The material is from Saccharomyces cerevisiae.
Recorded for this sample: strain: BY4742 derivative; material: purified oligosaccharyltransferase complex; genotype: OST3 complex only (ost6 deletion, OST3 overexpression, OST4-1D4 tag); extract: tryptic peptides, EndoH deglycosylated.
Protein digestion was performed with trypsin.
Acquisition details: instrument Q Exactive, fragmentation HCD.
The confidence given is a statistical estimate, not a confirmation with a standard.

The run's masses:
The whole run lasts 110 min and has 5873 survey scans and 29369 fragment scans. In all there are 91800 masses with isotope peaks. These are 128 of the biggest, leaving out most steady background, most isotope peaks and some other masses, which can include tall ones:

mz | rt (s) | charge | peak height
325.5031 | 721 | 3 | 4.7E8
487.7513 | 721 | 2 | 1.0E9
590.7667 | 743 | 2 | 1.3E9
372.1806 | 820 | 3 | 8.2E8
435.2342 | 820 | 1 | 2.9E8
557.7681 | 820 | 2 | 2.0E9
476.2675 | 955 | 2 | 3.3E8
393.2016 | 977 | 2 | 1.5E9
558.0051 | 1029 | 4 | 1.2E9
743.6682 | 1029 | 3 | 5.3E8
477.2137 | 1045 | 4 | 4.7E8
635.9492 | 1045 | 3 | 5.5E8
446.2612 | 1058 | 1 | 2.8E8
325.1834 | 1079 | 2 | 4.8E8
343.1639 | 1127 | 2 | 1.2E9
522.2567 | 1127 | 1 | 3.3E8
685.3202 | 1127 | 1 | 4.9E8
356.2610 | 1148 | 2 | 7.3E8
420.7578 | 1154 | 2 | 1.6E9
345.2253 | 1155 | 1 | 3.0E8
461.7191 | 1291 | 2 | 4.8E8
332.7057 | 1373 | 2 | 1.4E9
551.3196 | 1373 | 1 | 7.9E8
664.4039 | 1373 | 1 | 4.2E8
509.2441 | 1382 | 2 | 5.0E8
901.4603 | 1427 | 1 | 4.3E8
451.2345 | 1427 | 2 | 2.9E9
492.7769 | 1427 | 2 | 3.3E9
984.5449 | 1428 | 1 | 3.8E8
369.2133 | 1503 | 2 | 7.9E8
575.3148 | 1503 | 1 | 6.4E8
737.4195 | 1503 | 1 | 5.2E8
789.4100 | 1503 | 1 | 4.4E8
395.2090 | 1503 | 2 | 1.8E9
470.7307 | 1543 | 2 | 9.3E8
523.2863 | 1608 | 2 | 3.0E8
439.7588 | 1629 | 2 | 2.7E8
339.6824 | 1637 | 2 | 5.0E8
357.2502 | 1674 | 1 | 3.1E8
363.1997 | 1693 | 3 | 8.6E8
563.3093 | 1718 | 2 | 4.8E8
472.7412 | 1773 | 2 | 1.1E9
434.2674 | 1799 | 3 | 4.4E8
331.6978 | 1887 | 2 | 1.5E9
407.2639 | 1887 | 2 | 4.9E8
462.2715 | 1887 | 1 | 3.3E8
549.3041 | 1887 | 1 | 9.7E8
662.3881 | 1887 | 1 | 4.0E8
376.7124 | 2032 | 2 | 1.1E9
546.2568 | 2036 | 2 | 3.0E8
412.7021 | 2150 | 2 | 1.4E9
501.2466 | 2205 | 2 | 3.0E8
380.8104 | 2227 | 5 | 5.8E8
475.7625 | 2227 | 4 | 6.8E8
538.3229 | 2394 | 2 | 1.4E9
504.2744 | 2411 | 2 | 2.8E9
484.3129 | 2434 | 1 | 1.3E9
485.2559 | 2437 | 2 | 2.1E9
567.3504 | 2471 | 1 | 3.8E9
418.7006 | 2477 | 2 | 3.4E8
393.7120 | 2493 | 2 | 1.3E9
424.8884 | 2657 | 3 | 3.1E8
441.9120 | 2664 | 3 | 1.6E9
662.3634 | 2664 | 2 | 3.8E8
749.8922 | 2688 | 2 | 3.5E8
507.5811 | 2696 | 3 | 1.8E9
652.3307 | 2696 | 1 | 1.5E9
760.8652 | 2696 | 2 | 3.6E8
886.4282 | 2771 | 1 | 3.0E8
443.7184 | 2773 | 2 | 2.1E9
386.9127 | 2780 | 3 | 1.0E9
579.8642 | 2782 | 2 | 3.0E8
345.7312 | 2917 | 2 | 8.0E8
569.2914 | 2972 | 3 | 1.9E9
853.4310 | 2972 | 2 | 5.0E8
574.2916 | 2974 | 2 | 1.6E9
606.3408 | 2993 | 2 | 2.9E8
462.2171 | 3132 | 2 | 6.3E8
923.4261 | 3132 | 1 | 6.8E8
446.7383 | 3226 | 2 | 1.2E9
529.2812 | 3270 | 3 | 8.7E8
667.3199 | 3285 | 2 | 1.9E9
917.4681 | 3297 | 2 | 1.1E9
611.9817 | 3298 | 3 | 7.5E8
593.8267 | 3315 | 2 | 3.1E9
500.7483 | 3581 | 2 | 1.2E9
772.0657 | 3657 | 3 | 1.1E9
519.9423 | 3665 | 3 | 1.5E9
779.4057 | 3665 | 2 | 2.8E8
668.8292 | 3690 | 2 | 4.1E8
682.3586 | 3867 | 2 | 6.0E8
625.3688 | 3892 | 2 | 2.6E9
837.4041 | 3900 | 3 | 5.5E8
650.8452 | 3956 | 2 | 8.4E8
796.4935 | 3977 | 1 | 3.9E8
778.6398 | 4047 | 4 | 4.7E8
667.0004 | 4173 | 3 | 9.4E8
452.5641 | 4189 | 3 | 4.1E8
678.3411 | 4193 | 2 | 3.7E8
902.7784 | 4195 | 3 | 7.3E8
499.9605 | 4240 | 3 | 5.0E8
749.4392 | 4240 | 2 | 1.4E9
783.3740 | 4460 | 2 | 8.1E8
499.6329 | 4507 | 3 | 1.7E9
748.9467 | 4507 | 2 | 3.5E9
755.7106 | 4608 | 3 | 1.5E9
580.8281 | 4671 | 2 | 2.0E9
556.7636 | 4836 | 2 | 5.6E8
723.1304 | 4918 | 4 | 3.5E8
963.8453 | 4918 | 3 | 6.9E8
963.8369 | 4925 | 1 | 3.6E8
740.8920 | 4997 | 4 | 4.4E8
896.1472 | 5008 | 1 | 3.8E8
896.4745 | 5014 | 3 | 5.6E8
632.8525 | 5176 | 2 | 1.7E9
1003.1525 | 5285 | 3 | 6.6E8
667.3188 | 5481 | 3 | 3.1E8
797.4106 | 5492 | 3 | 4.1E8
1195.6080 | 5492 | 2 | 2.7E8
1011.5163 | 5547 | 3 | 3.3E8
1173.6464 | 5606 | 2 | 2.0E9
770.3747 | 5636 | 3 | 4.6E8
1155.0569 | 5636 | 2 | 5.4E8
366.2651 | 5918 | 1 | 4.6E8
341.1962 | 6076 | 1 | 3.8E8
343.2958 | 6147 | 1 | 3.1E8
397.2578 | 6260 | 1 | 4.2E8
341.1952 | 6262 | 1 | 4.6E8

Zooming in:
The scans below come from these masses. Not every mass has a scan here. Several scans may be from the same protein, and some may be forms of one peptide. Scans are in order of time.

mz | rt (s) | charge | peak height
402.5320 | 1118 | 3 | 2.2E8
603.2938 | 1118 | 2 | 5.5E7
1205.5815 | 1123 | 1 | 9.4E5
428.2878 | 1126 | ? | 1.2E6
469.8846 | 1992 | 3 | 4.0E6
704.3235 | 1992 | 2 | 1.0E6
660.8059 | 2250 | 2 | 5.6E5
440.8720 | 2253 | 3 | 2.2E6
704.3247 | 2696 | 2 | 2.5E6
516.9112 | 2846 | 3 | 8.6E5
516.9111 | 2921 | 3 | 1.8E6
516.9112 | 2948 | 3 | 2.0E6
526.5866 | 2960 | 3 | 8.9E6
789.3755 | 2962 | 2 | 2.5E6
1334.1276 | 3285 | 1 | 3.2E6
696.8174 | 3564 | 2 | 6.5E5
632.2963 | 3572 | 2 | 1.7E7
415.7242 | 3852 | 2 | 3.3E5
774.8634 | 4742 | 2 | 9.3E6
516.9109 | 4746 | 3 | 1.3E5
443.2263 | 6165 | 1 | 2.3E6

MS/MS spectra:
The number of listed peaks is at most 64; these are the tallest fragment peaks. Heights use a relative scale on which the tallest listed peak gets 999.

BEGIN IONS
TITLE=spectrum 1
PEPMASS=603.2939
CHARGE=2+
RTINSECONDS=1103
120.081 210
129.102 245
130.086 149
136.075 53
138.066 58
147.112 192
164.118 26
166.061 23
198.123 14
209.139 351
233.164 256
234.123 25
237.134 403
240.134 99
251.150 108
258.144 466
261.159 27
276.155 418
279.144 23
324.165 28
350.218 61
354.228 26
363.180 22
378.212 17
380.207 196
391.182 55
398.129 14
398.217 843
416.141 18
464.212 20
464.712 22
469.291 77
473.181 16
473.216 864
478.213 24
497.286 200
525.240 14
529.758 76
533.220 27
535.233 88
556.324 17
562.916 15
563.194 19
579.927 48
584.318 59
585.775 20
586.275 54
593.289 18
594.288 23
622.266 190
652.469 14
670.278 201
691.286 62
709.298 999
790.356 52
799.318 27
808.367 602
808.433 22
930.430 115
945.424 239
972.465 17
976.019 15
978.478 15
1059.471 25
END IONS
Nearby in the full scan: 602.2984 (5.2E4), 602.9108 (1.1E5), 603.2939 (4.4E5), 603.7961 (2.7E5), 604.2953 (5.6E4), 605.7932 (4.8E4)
Candidate: FLHVSSGSDEK, near certain
Fragment matches:
m/z 147.112: y1
m/z 276.155: y2
m/z 391.182: y3
m/z 478.213: y4
m/z 535.233: y5
m/z 622.266: y6
m/z 709.298: y7
m/z 808.367: y8
m/z 945.424: y9
m/z 473.216: y9^2+
m/z 529.758: y10^2+
m/z 261.159: b2
m/z 398.217: b3
m/z 497.286: b4
m/z 584.318: b5
m/z 930.430: b9
m/z 1059.471: b10
m/z 129.102: y1-H2O
m/z 130.086: y1-NH3
m/z 258.144: y2-H2O
m/z 691.286: y7-H2O
m/z 790.356: y8-H2O
m/z 464.212: y9-H2O^2+
m/z 380.207: b3-H2O
m/z 233.164: a2
m/z 469.291: a4
m/z 556.324: a5
m/z 594.288: parent-H2O^2+
m/z 209.139: int(HV-CO)
m/z 237.134: int(HV)
m/z 251.150: int(LH)
m/z 324.165: int(HVS)
m/z 350.218: int(LHV)
m/z 120.081: immonium F
m/z 464.712: y9-H2O^2+ iso1

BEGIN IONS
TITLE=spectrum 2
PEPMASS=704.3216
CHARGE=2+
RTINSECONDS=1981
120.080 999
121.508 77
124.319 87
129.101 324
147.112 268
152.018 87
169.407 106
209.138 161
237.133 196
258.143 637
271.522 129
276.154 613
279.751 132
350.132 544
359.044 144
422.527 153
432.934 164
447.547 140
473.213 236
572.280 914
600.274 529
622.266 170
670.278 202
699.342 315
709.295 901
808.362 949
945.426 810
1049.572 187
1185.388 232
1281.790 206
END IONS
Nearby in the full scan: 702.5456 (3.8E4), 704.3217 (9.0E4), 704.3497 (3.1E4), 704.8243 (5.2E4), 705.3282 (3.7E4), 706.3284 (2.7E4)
Relative to scan 1, the neutral mass is about 202.06 Da heavier. The peaks in common include scan 1's y1, y2, y6, y7, y8, y9 and y9^2+. Shifted by that mass: that scan's b3 to 600.274 (b5 here), b4 to 699.342 (b6 here).
Candidate: SDFLHVSSGSDEK, near certain
Fragment matches:
m/z 147.112: y1
m/z 276.154: y2
m/z 622.266: y6
m/z 709.295: y7
m/z 808.362: y8
m/z 945.426: y9
m/z 473.213: y9^2+
m/z 350.132: b3
m/z 600.274: b5
m/z 699.342: b6
m/z 129.101: y1-H2O
m/z 258.143: y2-H2O
m/z 572.280: a5
m/z 209.138: int(HV-CO)
m/z 237.133: int(HV)
m/z 120.080: immonium F

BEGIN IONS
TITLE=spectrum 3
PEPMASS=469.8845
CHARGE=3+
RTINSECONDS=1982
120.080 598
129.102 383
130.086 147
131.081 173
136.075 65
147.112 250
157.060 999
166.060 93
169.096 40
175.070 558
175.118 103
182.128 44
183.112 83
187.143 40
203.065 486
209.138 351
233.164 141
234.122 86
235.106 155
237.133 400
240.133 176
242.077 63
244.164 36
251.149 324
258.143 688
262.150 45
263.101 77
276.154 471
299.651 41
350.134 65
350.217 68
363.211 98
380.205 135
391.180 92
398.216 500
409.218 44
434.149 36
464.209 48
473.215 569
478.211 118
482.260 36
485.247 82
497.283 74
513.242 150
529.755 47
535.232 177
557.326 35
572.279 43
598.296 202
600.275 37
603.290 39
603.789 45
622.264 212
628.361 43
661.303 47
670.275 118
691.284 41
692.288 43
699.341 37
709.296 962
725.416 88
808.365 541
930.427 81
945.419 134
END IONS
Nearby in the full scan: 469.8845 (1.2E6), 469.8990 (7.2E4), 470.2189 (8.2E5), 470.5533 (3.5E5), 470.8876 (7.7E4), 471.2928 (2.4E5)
Same neutral mass as scan 2, in a different charge state and at about the same time. Shared peaks include scan 2's b6, y1, y2, y6, y7, y8, y9 and y9^2+.
Candidate: SDFLHVSSGSDEK, near certain
Fragment matches:
m/z 147.112: y1
m/z 276.154: y2
m/z 391.180: y3
m/z 478.211: y4
m/z 535.232: y5
m/z 622.264: y6
m/z 709.296: y7
m/z 808.365: y8
m/z 945.419: y9
m/z 473.215: y9^2+
m/z 529.755: y10^2+
m/z 603.290: y11^2+
m/z 203.065: b2
m/z 350.134: b3
m/z 600.275: b5
m/z 699.341: b6
m/z 930.427: b9
m/z 129.102: y1-H2O
m/z 130.086: y1-NH3
m/z 258.143: y2-H2O
m/z 691.284: y7-H2O
m/z 175.070: a2
m/z 572.279: a5
m/z 464.209: parent-NH3^3+
m/z 209.138: int(HV-CO)
m/z 235.106: int(DF-CO)
m/z 237.133: int(HV)
m/z 251.149: int(LH)
m/z 263.101: int(DF)
m/z 350.217: int(LHV)
m/z 398.216: int(FLH)
m/z 497.283: int(FLHV)
m/z 513.242: int(DFLH)
m/z 120.080: immonium F
m/z 603.789: y11^2+ iso1

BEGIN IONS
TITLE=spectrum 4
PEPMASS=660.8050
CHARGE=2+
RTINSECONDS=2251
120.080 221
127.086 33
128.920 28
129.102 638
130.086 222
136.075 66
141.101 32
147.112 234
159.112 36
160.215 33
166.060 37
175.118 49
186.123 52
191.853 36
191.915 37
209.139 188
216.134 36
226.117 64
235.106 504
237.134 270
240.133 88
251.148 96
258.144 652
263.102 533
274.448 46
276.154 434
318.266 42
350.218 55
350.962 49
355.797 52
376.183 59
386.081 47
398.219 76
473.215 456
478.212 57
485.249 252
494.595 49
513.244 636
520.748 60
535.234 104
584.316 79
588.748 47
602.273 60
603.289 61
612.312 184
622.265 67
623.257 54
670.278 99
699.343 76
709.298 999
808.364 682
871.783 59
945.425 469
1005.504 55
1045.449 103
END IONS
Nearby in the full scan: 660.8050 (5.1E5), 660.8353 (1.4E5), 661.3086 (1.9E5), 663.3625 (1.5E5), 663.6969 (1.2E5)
Against scan 2, this peptide measures about 87.03 Da lighter. The peaks in common include scan 2's y1, y2, y6, y7, y8, y9 and y9^2+. Moved by the same mass: scan 2's b3 to 263.102 (b2 here), b5 to 513.244 (b4 here), b6 to 612.312 (b5 here).
Candidate: DFLHVSSGSDEK, near certain
Fragment matches:
m/z 147.112: y1
m/z 276.154: y2
m/z 478.212: y4
m/z 535.234: y5
m/z 622.265: y6
m/z 709.298: y7
m/z 808.364: y8
m/z 945.425: y9
m/z 473.215: y9^2+
m/z 603.289: y11^2+
m/z 263.102: b2
m/z 376.183: b3
m/z 513.244: b4
m/z 612.312: b5
m/z 699.343: b6
m/z 1045.449: b10
m/z 129.102: y1-H2O
m/z 130.086: y1-NH3
m/z 258.144: y2-H2O
m/z 520.748: y10-H2O^2+
m/z 235.106: a2
m/z 485.249: a4
m/z 584.316: a5
m/z 209.139: int(HV-CO)
m/z 237.134: int(HV)
m/z 251.148: int(LH)
m/z 350.218: int(LHV)
m/z 398.219: int(FLH)
m/z 120.080: immonium F

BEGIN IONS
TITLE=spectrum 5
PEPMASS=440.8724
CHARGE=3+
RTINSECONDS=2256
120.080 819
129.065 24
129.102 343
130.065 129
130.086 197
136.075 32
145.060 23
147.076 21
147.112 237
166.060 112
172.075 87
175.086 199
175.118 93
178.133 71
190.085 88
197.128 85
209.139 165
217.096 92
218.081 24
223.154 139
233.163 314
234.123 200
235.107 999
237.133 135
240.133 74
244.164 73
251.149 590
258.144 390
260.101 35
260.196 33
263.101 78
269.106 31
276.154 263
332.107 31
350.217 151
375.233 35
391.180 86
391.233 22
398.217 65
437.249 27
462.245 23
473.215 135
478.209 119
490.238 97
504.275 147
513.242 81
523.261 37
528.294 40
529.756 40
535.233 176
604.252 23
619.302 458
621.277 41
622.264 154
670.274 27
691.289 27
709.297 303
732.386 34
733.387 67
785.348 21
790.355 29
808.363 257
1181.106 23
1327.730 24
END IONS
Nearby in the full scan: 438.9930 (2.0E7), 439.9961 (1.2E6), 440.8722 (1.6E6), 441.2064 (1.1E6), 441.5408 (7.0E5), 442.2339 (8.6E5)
Same neutral mass as scan 4, in a different charge state and at about the same time. Shared peaks include scan 4's y1, y2, y4, y5, y6, y7, y8 and y9^2+.
Candidate: DFLHVSSGSDEK, near certain
Fragment matches:
m/z 147.112: y1
m/z 276.154: y2
m/z 391.180: y3
m/z 478.209: y4
m/z 535.233: y5
m/z 622.264: y6
m/z 709.297: y7
m/z 808.363: y8
m/z 473.215: y9^2+
m/z 529.756: y10^2+
m/z 263.101: b2
m/z 513.242: b4
m/z 129.102: y1-H2O
m/z 130.086: y1-NH3
m/z 258.144: y2-H2O
m/z 604.252: y6-H2O
m/z 691.289: y7-H2O
m/z 790.355: y8-H2O
m/z 235.107: a2
m/z 145.060: int(SG)
m/z 209.139: int(HV-CO)
m/z 223.154: int(LH-CO)
m/z 237.133: int(HV)
m/z 251.149: int(LH)
m/z 332.107: int(SDE)
m/z 350.217: int(LHV)
m/z 398.217: int(FLH)
m/z 437.249: int(LHVS)
m/z 120.080: immonium F

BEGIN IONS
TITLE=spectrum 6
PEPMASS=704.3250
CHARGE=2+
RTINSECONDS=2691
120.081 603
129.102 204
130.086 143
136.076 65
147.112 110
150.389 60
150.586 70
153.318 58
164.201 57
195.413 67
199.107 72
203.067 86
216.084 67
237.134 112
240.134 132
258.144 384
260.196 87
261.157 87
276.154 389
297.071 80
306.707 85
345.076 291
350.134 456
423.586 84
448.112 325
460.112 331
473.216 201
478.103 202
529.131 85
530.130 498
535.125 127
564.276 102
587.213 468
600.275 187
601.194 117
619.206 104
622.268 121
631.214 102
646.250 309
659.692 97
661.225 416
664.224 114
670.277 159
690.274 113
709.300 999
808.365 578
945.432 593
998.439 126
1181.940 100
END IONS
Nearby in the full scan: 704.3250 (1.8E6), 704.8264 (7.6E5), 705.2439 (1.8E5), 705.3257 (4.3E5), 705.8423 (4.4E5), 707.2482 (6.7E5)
Same neutral mass as scan 3, in a different charge state, but 12 min later. Shared peaks include scan 3's b5, y1, y2, y6, y7, y8, y9 and y9^2+.
Candidate: SDFLHVSSGSDEK, near certain
Fragment matches:
m/z 147.112: y1
m/z 276.154: y2
m/z 622.268: y6
m/z 709.300: y7
m/z 808.365: y8
m/z 945.432: y9
m/z 473.216: y9^2+
m/z 203.067: b2
m/z 350.134: b3
m/z 600.275: b5
m/z 129.102: y1-H2O
m/z 130.086: y1-NH3
m/z 258.144: y2-H2O
m/z 237.134: int(HV)
m/z 261.157: int(FL)
m/z 120.081: immonium F

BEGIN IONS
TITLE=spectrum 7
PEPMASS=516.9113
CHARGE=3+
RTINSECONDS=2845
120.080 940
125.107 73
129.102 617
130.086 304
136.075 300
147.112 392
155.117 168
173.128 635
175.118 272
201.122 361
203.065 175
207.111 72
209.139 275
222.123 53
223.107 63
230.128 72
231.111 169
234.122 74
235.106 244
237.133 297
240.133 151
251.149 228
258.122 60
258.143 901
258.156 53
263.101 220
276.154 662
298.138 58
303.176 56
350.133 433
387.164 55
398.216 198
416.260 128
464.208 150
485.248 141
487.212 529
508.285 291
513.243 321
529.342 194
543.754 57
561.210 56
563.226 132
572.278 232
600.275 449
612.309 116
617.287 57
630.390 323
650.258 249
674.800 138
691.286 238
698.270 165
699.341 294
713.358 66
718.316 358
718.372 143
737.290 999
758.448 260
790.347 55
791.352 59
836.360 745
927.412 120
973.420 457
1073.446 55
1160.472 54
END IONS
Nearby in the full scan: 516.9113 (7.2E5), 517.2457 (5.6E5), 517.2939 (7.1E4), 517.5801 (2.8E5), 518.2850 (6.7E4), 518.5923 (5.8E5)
Compared with scan 6, this peptide measures about 141.08 Da heavier. Shared peaks include scan 6's y1 and y2. Shifted by that mass, divided by the ion's charge: that scan's y9^2+ to 543.754 (y10^2+ here).
Candidate: LSDFLHVSSGS(+27.99)DEK, very likely
Fragment matches:
m/z 147.112: y1
m/z 276.154: y2
m/z 563.226: y5
m/z 650.258: y6
m/z 737.290: y7
m/z 836.360: y8
m/z 973.420: y9
m/z 487.212: y9^2+
m/z 543.754: y10^2+
m/z 617.287: y11^2+
m/z 674.800: y12^2+
m/z 718.316: y13^2+
m/z 201.122: b2
m/z 713.358: b6
m/z 129.102: y1-H2O
m/z 130.086: y1-NH3
m/z 258.143: y2-H2O
m/z 298.138: b3-H2O
m/z 173.128: a2
m/z 203.065: int(SD)
m/z 209.139: int(HV-CO)
m/z 235.106: int(DF-CO)
m/z 237.133: int(HV)
m/z 251.149: int(LH)
m/z 263.101: int(DF)
m/z 350.133: int(SDF)
m/z 398.216: int(FLH)
m/z 513.243: int(DFLH)
m/z 120.080: immonium F

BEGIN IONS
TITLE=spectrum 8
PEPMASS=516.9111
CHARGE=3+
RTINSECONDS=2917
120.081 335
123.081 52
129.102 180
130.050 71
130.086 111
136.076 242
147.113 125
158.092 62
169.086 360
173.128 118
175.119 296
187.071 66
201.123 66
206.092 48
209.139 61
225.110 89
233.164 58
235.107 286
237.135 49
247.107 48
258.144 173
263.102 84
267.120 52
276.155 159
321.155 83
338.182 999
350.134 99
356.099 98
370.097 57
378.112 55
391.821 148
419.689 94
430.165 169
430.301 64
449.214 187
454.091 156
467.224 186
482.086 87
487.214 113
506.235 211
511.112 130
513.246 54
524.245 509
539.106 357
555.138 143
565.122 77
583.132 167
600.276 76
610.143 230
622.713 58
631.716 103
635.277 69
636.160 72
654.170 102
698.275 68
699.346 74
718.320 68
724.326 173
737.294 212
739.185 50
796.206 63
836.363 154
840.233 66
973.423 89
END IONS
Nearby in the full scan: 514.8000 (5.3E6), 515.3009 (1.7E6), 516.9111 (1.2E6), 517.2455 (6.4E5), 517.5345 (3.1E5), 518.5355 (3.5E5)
Candidate: LSDFLHVS(+27.99)SGSDEK, long shot; else LSDFLHVSS(+27.99)GSDEK, long shot; else LSDFLHVSSGS(+27.99)DEK, long shot
Fragment matches for the first candidate:
m/z 147.113: y1
m/z 276.155: y2
m/z 737.294: y7
m/z 836.363: y8
m/z 973.423: y9
m/z 487.214: y9^2+
m/z 718.320: y13^2+
m/z 201.123: b2
m/z 129.102: y1-H2O
m/z 130.086: y1-NH3
m/z 258.144: y2-H2O
m/z 173.128: a2
m/z 120.081: immonium F

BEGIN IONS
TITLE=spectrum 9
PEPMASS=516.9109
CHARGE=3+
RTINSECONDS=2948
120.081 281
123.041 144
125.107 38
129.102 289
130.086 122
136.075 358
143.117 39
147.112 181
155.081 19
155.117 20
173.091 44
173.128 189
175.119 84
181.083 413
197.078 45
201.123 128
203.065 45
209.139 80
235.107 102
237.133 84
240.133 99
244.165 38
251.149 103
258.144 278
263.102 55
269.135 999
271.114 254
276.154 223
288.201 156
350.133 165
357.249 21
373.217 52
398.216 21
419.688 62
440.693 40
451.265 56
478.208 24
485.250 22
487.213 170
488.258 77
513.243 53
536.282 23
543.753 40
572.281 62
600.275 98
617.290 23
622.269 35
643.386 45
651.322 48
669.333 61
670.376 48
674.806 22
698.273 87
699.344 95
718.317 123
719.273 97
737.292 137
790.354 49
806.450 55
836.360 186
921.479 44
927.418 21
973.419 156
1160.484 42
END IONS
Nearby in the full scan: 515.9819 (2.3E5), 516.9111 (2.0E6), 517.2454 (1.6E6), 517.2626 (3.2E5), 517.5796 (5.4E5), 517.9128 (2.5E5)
Same precursor as scan 7, but 2 min later. A modification may sit on another residue here, which would move the fragments between the two sites. The peaks in common include that scan's y7, y8, y9, y9^2+, y10^2+, y11^2+, y12^2+ and y13^2+.
Candidate: LSDFLHVS(+27.99)SGSDEK, likely; else LSDFLHVSS(+27.99)GSDEK, long shot
Fragment matches for the first candidate:
m/z 147.112: y1
m/z 276.154: y2
m/z 478.208: y4
m/z 622.269: y6
m/z 737.292: y7
m/z 836.360: y8
m/z 973.419: y9
m/z 487.213: y9^2+
m/z 543.753: y10^2+
m/z 617.290: y11^2+
m/z 674.806: y12^2+
m/z 718.317: y13^2+
m/z 201.123: b2
m/z 129.102: y1-H2O
m/z 130.086: y1-NH3
m/z 258.144: y2-H2O
m/z 173.128: a2
m/z 350.133: int(SDF)
m/z 398.216: int(FLH)
m/z 513.243: int(DFLH)
m/z 120.081: immonium F

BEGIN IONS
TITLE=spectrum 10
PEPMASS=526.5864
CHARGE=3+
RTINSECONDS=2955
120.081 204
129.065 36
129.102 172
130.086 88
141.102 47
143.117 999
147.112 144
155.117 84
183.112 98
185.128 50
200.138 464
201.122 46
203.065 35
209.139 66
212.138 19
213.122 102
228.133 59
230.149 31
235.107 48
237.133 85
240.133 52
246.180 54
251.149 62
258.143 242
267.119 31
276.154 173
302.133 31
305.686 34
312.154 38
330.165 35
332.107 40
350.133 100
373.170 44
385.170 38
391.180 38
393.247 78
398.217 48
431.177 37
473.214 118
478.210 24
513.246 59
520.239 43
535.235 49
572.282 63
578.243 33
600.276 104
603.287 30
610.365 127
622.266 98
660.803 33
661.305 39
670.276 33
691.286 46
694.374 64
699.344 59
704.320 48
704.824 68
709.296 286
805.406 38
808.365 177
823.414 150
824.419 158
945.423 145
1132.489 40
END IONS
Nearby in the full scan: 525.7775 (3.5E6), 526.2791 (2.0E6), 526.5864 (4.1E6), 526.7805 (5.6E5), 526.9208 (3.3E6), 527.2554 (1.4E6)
Relative to scan 6, the neutral mass is about 170.10 Da heavier. The peaks in common include scan 6's y1, y2, y6, y7, y8, y9 and y9^2+. Shifted by that mass: scan 6's b2 to 373.170 (b3 here), b3 to 520.239 (b4 here).
Candidate: (+57.02)-LSDFLHVSSGSDEK, very likely
Fragment matches:
m/z 147.112: y1
m/z 276.154: y2
m/z 391.180: y3
m/z 478.210: y4
m/z 535.235: y5
m/z 622.266: y6
m/z 709.296: y7
m/z 808.365: y8
m/z 945.423: y9
m/z 473.214: y9^2+
m/z 603.287: y11^2+
m/z 660.803: y12^2+
m/z 704.320: y13^2+
m/z 258.143: b2
m/z 373.170: b3
m/z 520.239: b4
m/z 129.102: y1-H2O
m/z 130.086: y1-NH3
m/z 691.286: y7-H2O
m/z 240.133: b2-H2O
m/z 143.117: a1
m/z 230.149: a2
m/z 203.065: int(SD)
m/z 209.139: int(HV-CO)
m/z 237.133: int(HV)
m/z 251.149: int(LH)
m/z 332.107: int(SDE)
m/z 350.133: int(SDF)
m/z 398.217: int(FLH)
m/z 513.246: int(DFLH)
m/z 120.081: immonium F
m/z 661.305: y12^2+ iso1
m/z 704.824: y13^2+ iso1

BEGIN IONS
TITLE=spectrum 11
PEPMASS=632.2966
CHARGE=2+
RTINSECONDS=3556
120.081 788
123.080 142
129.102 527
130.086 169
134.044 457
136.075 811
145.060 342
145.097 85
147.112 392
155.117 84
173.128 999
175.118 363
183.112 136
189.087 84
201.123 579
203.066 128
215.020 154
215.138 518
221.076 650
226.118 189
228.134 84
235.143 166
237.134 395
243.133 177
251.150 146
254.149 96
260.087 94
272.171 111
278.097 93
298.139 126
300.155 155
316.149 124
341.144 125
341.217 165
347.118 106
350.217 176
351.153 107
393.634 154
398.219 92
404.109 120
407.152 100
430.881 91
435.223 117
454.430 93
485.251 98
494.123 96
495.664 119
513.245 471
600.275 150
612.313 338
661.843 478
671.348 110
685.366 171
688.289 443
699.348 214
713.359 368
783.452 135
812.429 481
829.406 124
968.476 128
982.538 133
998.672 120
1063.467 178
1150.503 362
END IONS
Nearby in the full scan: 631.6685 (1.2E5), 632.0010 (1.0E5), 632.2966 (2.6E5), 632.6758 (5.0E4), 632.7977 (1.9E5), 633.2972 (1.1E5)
Relative to scan 7, the neutral mass is about 285.13 Da lighter. Recurring here: scan 7's b2 and b6. Shifted by that mass: that scan's y5 to 278.097 (y3 here), y9 to 688.289 (y7 here).
Candidate: LSDFLHVSSGSD, near certain
Fragment matches:
m/z 134.044: y1
m/z 221.076: y2
m/z 278.097: y3
m/z 688.289: y7
m/z 1063.467: y10
m/z 1150.503: y11
m/z 201.123: b2
m/z 316.149: b3
m/z 713.359: b6
m/z 812.429: b7
m/z 203.066: y2-H2O
m/z 260.087: y3-H2O
m/z 347.118: y4-H2O
m/z 183.112: b2-H2O
m/z 298.139: b3-H2O
m/z 968.476: b9-H2O
m/z 173.128: a2
m/z 685.366: a6
m/z 145.060: int(SG)
m/z 237.134: int(HV)
m/z 251.150: int(LH)
m/z 350.217: int(LHV)
m/z 398.219: int(FLH)
m/z 513.245: int(DFLH)
m/z 120.081: immonium F

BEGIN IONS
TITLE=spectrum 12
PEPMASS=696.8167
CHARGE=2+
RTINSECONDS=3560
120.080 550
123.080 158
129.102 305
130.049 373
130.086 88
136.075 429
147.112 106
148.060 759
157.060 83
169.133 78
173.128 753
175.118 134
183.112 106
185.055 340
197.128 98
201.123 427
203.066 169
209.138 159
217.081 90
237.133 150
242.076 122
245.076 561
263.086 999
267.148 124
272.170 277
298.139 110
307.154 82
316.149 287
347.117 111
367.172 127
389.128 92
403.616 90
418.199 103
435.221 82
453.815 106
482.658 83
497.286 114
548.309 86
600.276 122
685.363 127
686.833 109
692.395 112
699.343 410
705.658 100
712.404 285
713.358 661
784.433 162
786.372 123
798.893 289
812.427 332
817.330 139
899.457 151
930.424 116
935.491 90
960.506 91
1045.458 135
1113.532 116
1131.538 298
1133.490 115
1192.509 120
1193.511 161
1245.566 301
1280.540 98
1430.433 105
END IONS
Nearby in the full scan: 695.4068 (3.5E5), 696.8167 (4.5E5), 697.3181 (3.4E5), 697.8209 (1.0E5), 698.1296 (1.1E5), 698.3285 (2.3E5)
Relative to scan 11, the neutral mass is about 129.04 Da heavier. Recurring here: scan 11's b2, b3, b6 and b7. Moved by the same mass: that scan's y1 to 263.086 (y2 here), y7 to 817.330 (y8 here), y10 to 1192.509 (y11 here).
Candidate: LSDFLHVSSGSDE, near certain
Fragment matches:
m/z 148.060: y1
m/z 263.086: y2
m/z 817.330: y8
m/z 1192.509: y11
m/z 201.123: b2
m/z 316.149: b3
m/z 713.358: b6
m/z 812.427: b7
m/z 899.457: b8
m/z 1245.566: b12
m/z 130.049: y1-H2O
m/z 245.076: y2-H2O
m/z 389.128: y4-H2O
m/z 183.112: b2-H2O
m/z 298.139: b3-H2O
m/z 173.128: a2
m/z 685.363: a6
m/z 784.433: a7
m/z 185.055: int(SD-H2O)
m/z 203.066: int(SD)
m/z 209.138: int(HV-CO)
m/z 237.133: int(HV)
m/z 347.117: int(SGSD)
m/z 497.286: int(FLHV)
m/z 120.080: immonium F
m/z 1193.511: y11 iso1

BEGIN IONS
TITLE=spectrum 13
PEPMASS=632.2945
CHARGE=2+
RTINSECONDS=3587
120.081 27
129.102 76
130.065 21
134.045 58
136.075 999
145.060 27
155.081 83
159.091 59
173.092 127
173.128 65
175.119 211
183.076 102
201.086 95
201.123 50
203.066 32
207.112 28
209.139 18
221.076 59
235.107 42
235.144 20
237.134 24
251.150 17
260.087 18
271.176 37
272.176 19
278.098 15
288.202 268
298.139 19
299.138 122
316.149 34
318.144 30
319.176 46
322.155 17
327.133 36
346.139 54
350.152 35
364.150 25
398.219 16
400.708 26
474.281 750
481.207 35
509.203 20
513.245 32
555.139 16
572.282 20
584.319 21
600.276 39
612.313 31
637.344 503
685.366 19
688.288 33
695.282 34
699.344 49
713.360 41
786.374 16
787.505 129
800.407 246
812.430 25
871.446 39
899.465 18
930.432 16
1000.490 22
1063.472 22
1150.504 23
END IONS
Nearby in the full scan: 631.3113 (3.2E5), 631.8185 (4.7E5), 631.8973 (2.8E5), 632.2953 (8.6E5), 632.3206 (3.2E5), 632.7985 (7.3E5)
The same precursor as scan 11. The peaks in common include scan 11's b6, b7, y1, y2, y3, y7, y10 and y11.
Candidate: LSDFLHVSSGSD, very likely
Fragment matches:
m/z 134.045: y1
m/z 221.076: y2
m/z 278.098: y3
m/z 688.288: y7
m/z 1063.472: y10
m/z 1150.504: y11
m/z 201.123: b2
m/z 316.149: b3
m/z 713.360: b6
m/z 812.430: b7
m/z 899.465: b8
m/z 203.066: y2-H2O
m/z 260.087: y3-H2O
m/z 930.432: y9-H2O
m/z 298.139: b3-H2O
m/z 173.128: a2
m/z 685.366: a6
m/z 120.081: immonium F

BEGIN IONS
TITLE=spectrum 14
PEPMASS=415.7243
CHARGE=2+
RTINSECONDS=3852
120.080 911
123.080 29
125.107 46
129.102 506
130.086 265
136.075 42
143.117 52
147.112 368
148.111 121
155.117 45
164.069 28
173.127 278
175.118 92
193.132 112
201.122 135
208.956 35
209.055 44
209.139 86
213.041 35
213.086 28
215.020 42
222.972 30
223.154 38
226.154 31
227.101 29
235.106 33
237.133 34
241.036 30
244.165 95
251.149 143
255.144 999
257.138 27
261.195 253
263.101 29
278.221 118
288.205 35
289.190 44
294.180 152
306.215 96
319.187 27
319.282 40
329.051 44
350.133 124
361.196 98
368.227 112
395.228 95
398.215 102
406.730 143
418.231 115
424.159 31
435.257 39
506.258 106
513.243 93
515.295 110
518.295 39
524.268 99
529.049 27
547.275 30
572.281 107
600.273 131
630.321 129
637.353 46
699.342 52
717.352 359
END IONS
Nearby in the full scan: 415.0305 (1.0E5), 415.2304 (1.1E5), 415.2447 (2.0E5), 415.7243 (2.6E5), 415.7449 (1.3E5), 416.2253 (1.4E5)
Relative to scan 13, the neutral mass is about 433.14 Da lighter. The peaks in common include scan 13's b2. Moved by the same mass: that scan's y7 to 255.144 (y2 here), y10 to 630.321 (y5 here), y11 to 717.352 (y6 here).
Candidate: LSDFLHV, near certain
Fragment matches:
m/z 255.144: y2
m/z 368.227: y3
m/z 515.295: y4
m/z 630.321: y5
m/z 717.352: y6
m/z 201.122: b2
m/z 237.133: y2-H2O
m/z 699.342: y6-H2O
m/z 173.127: a2
m/z 350.133: int(SDF)
m/z 398.215: int(FLH)
m/z 513.243: int(DFLH)
m/z 120.080: immonium F

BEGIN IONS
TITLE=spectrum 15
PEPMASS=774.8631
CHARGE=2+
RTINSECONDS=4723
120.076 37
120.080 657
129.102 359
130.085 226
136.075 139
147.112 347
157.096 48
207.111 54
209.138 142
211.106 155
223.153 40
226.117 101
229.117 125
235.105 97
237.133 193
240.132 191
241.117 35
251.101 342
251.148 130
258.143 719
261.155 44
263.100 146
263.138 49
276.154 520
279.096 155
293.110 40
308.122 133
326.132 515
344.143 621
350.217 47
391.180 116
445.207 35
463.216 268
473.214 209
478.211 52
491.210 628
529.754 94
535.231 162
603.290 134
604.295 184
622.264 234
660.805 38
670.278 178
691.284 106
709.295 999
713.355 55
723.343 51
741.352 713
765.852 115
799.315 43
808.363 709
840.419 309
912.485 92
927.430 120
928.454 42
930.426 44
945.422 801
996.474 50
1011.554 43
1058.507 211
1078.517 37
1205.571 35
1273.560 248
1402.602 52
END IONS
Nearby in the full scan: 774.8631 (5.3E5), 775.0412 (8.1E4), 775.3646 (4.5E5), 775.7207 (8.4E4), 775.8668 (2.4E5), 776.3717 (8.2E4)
Relative to scan 10, the neutral mass is about 29.03 Da lighter. Recurring here: scan 10's y5, y6, y7, y8, y9, y9^2+, y11^2+ and y12^2+. Shifted by that mass: scan 10's b2 to 229.117, b3 to 344.143, b4 to 491.210.
Candidate: (+27.99)-LSDFLHVSSGSDEK, very likely
Fragment matches:
m/z 147.112: y1
m/z 276.154: y2
m/z 391.180: y3
m/z 478.211: y4
m/z 535.231: y5
m/z 622.264: y6
m/z 709.295: y7
m/z 808.363: y8
m/z 945.422: y9
m/z 473.214: y9^2+
m/z 1058.507: y10
m/z 529.754: y10^2+
m/z 1205.571: y11
m/z 603.290: y11^2+
m/z 660.805: y12^2+
m/z 229.117: b2
m/z 344.143: b3
m/z 491.210: b4
m/z 604.295: b5
m/z 741.352: b6
m/z 840.419: b7
m/z 1273.560: b12
m/z 1402.602: b13
m/z 129.102: y1-H2O
m/z 130.085: y1-NH3
m/z 258.143: y2-H2O
m/z 691.284: y7-H2O
m/z 211.106: b2-H2O
m/z 326.132: b3-H2O
m/z 723.343: b6-H2O
m/z 996.474: b9-H2O
m/z 463.216: a4
m/z 713.355: a6
m/z 765.852: parent-H2O^2+
m/z 209.138: int(HV-CO)
m/z 223.153: int(LH-CO)
m/z 235.105: int(DF-CO)
m/z 237.133: int(HV)
m/z 251.148: int(LH)
m/z 263.100: int(DF)
m/z 350.217: int(LHV)
m/z 120.080: immonium F

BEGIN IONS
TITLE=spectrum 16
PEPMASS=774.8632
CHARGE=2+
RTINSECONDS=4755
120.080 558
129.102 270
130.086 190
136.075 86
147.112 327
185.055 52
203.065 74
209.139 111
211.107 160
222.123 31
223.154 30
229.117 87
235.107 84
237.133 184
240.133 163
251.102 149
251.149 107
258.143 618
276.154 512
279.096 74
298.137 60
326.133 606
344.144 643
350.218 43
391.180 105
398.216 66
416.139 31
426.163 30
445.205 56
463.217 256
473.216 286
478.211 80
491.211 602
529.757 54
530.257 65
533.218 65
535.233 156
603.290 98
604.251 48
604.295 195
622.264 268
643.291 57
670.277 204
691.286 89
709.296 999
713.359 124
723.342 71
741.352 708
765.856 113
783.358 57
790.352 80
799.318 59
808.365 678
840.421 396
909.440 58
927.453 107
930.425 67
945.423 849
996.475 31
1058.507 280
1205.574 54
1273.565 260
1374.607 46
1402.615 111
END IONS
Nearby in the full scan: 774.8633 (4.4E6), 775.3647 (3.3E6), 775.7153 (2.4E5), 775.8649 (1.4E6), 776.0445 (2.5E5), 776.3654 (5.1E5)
The same precursor as scan 15. Recurring here: scan 15's y7, y8, y9, y9^2+, y10, y10^2+, y11 and y11^2+.
Candidate: (+27.99)-LSDFLHVSSGSDEK, very likely
Fragment matches:
m/z 147.112: y1
m/z 276.154: y2
m/z 391.180: y3
m/z 478.211: y4
m/z 535.233: y5
m/z 622.264: y6
m/z 709.296: y7
m/z 808.365: y8
m/z 945.423: y9
m/z 473.216: y9^2+
m/z 1058.507: y10
m/z 529.757: y10^2+
m/z 1205.574: y11
m/z 603.290: y11^2+
m/z 229.117: b2
m/z 344.144: b3
m/z 491.211: b4
m/z 604.295: b5
m/z 741.352: b6
m/z 840.421: b7
m/z 927.453: b8
m/z 1273.565: b12
m/z 1402.615: b13
m/z 129.102: y1-H2O
m/z 130.086: y1-NH3
m/z 258.143: y2-H2O
m/z 604.251: y6-H2O
m/z 691.286: y7-H2O
m/z 790.352: y8-H2O
m/z 211.107: b2-H2O
m/z 326.133: b3-H2O
m/z 723.342: b6-H2O
m/z 909.440: b8-H2O
m/z 996.475: b9-H2O
m/z 463.217: a4
m/z 713.359: a6
m/z 1374.607: a13
m/z 765.856: parent-H2O^2+
m/z 185.055: int(SD-H2O)
m/z 203.065: int(SD)
m/z 209.139: int(HV-CO)
m/z 223.154: int(LH-CO)
m/z 237.133: int(HV)
m/z 251.149: int(LH)
m/z 350.218: int(LHV)
m/z 398.216: int(FLH)
m/z 120.080: immonium F
m/z 530.257: y10^2+ iso1

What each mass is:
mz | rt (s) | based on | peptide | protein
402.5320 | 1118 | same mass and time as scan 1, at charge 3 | FLHVSSGSDEK | OST1
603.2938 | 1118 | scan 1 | FLHVSSGSDEK | OST1
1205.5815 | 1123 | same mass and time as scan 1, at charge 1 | FLHVSSGSDEK | OST1
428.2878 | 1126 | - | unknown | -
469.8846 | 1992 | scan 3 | SDFLHVSSGSDEK | OST1
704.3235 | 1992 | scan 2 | SDFLHVSSGSDEK | OST1
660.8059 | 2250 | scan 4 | DFLHVSSGSDEK | OST1
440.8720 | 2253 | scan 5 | DFLHVSSGSDEK | OST1
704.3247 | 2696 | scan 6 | SDFLHVSSGSDEK | OST1
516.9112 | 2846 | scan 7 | LSDFLHVSSGS(+27.99)DEK | OST1
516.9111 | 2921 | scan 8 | LSDFLHVS(+27.99)SGSDEK (site uncertain) | OST1
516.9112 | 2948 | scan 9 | LSDFLHVS(+27.99)SGSDEK (site uncertain) | OST1
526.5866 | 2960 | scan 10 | (+57.02)-LSDFLHVSSGSDEK | OST1
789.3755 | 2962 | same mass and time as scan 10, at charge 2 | (+57.02)-LSDFLHVSSGSDEK | OST1
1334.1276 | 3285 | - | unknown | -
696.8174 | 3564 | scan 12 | LSDFLHVSSGSDE | OST1
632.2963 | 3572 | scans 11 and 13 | LSDFLHVSSGSD | OST1
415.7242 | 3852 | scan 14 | LSDFLHV | OST1
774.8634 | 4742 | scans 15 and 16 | (+27.99)-LSDFLHVSSGSDEK | OST1
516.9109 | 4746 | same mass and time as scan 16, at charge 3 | (+27.99)-LSDFLHVSSGSDEK | OST1
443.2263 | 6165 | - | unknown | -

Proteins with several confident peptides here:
- Scans 1, 2, 3, 4, 5, 6, 7, 8, 9, 10, 11, 12, 13, 14, 15 and 16: 7 peptides of Dolichyl-diphosphooligosaccharide--protein glycosyltransferase subunit 1 (OST1, P41543). These scans cover residues 345-358 of its 476 residues.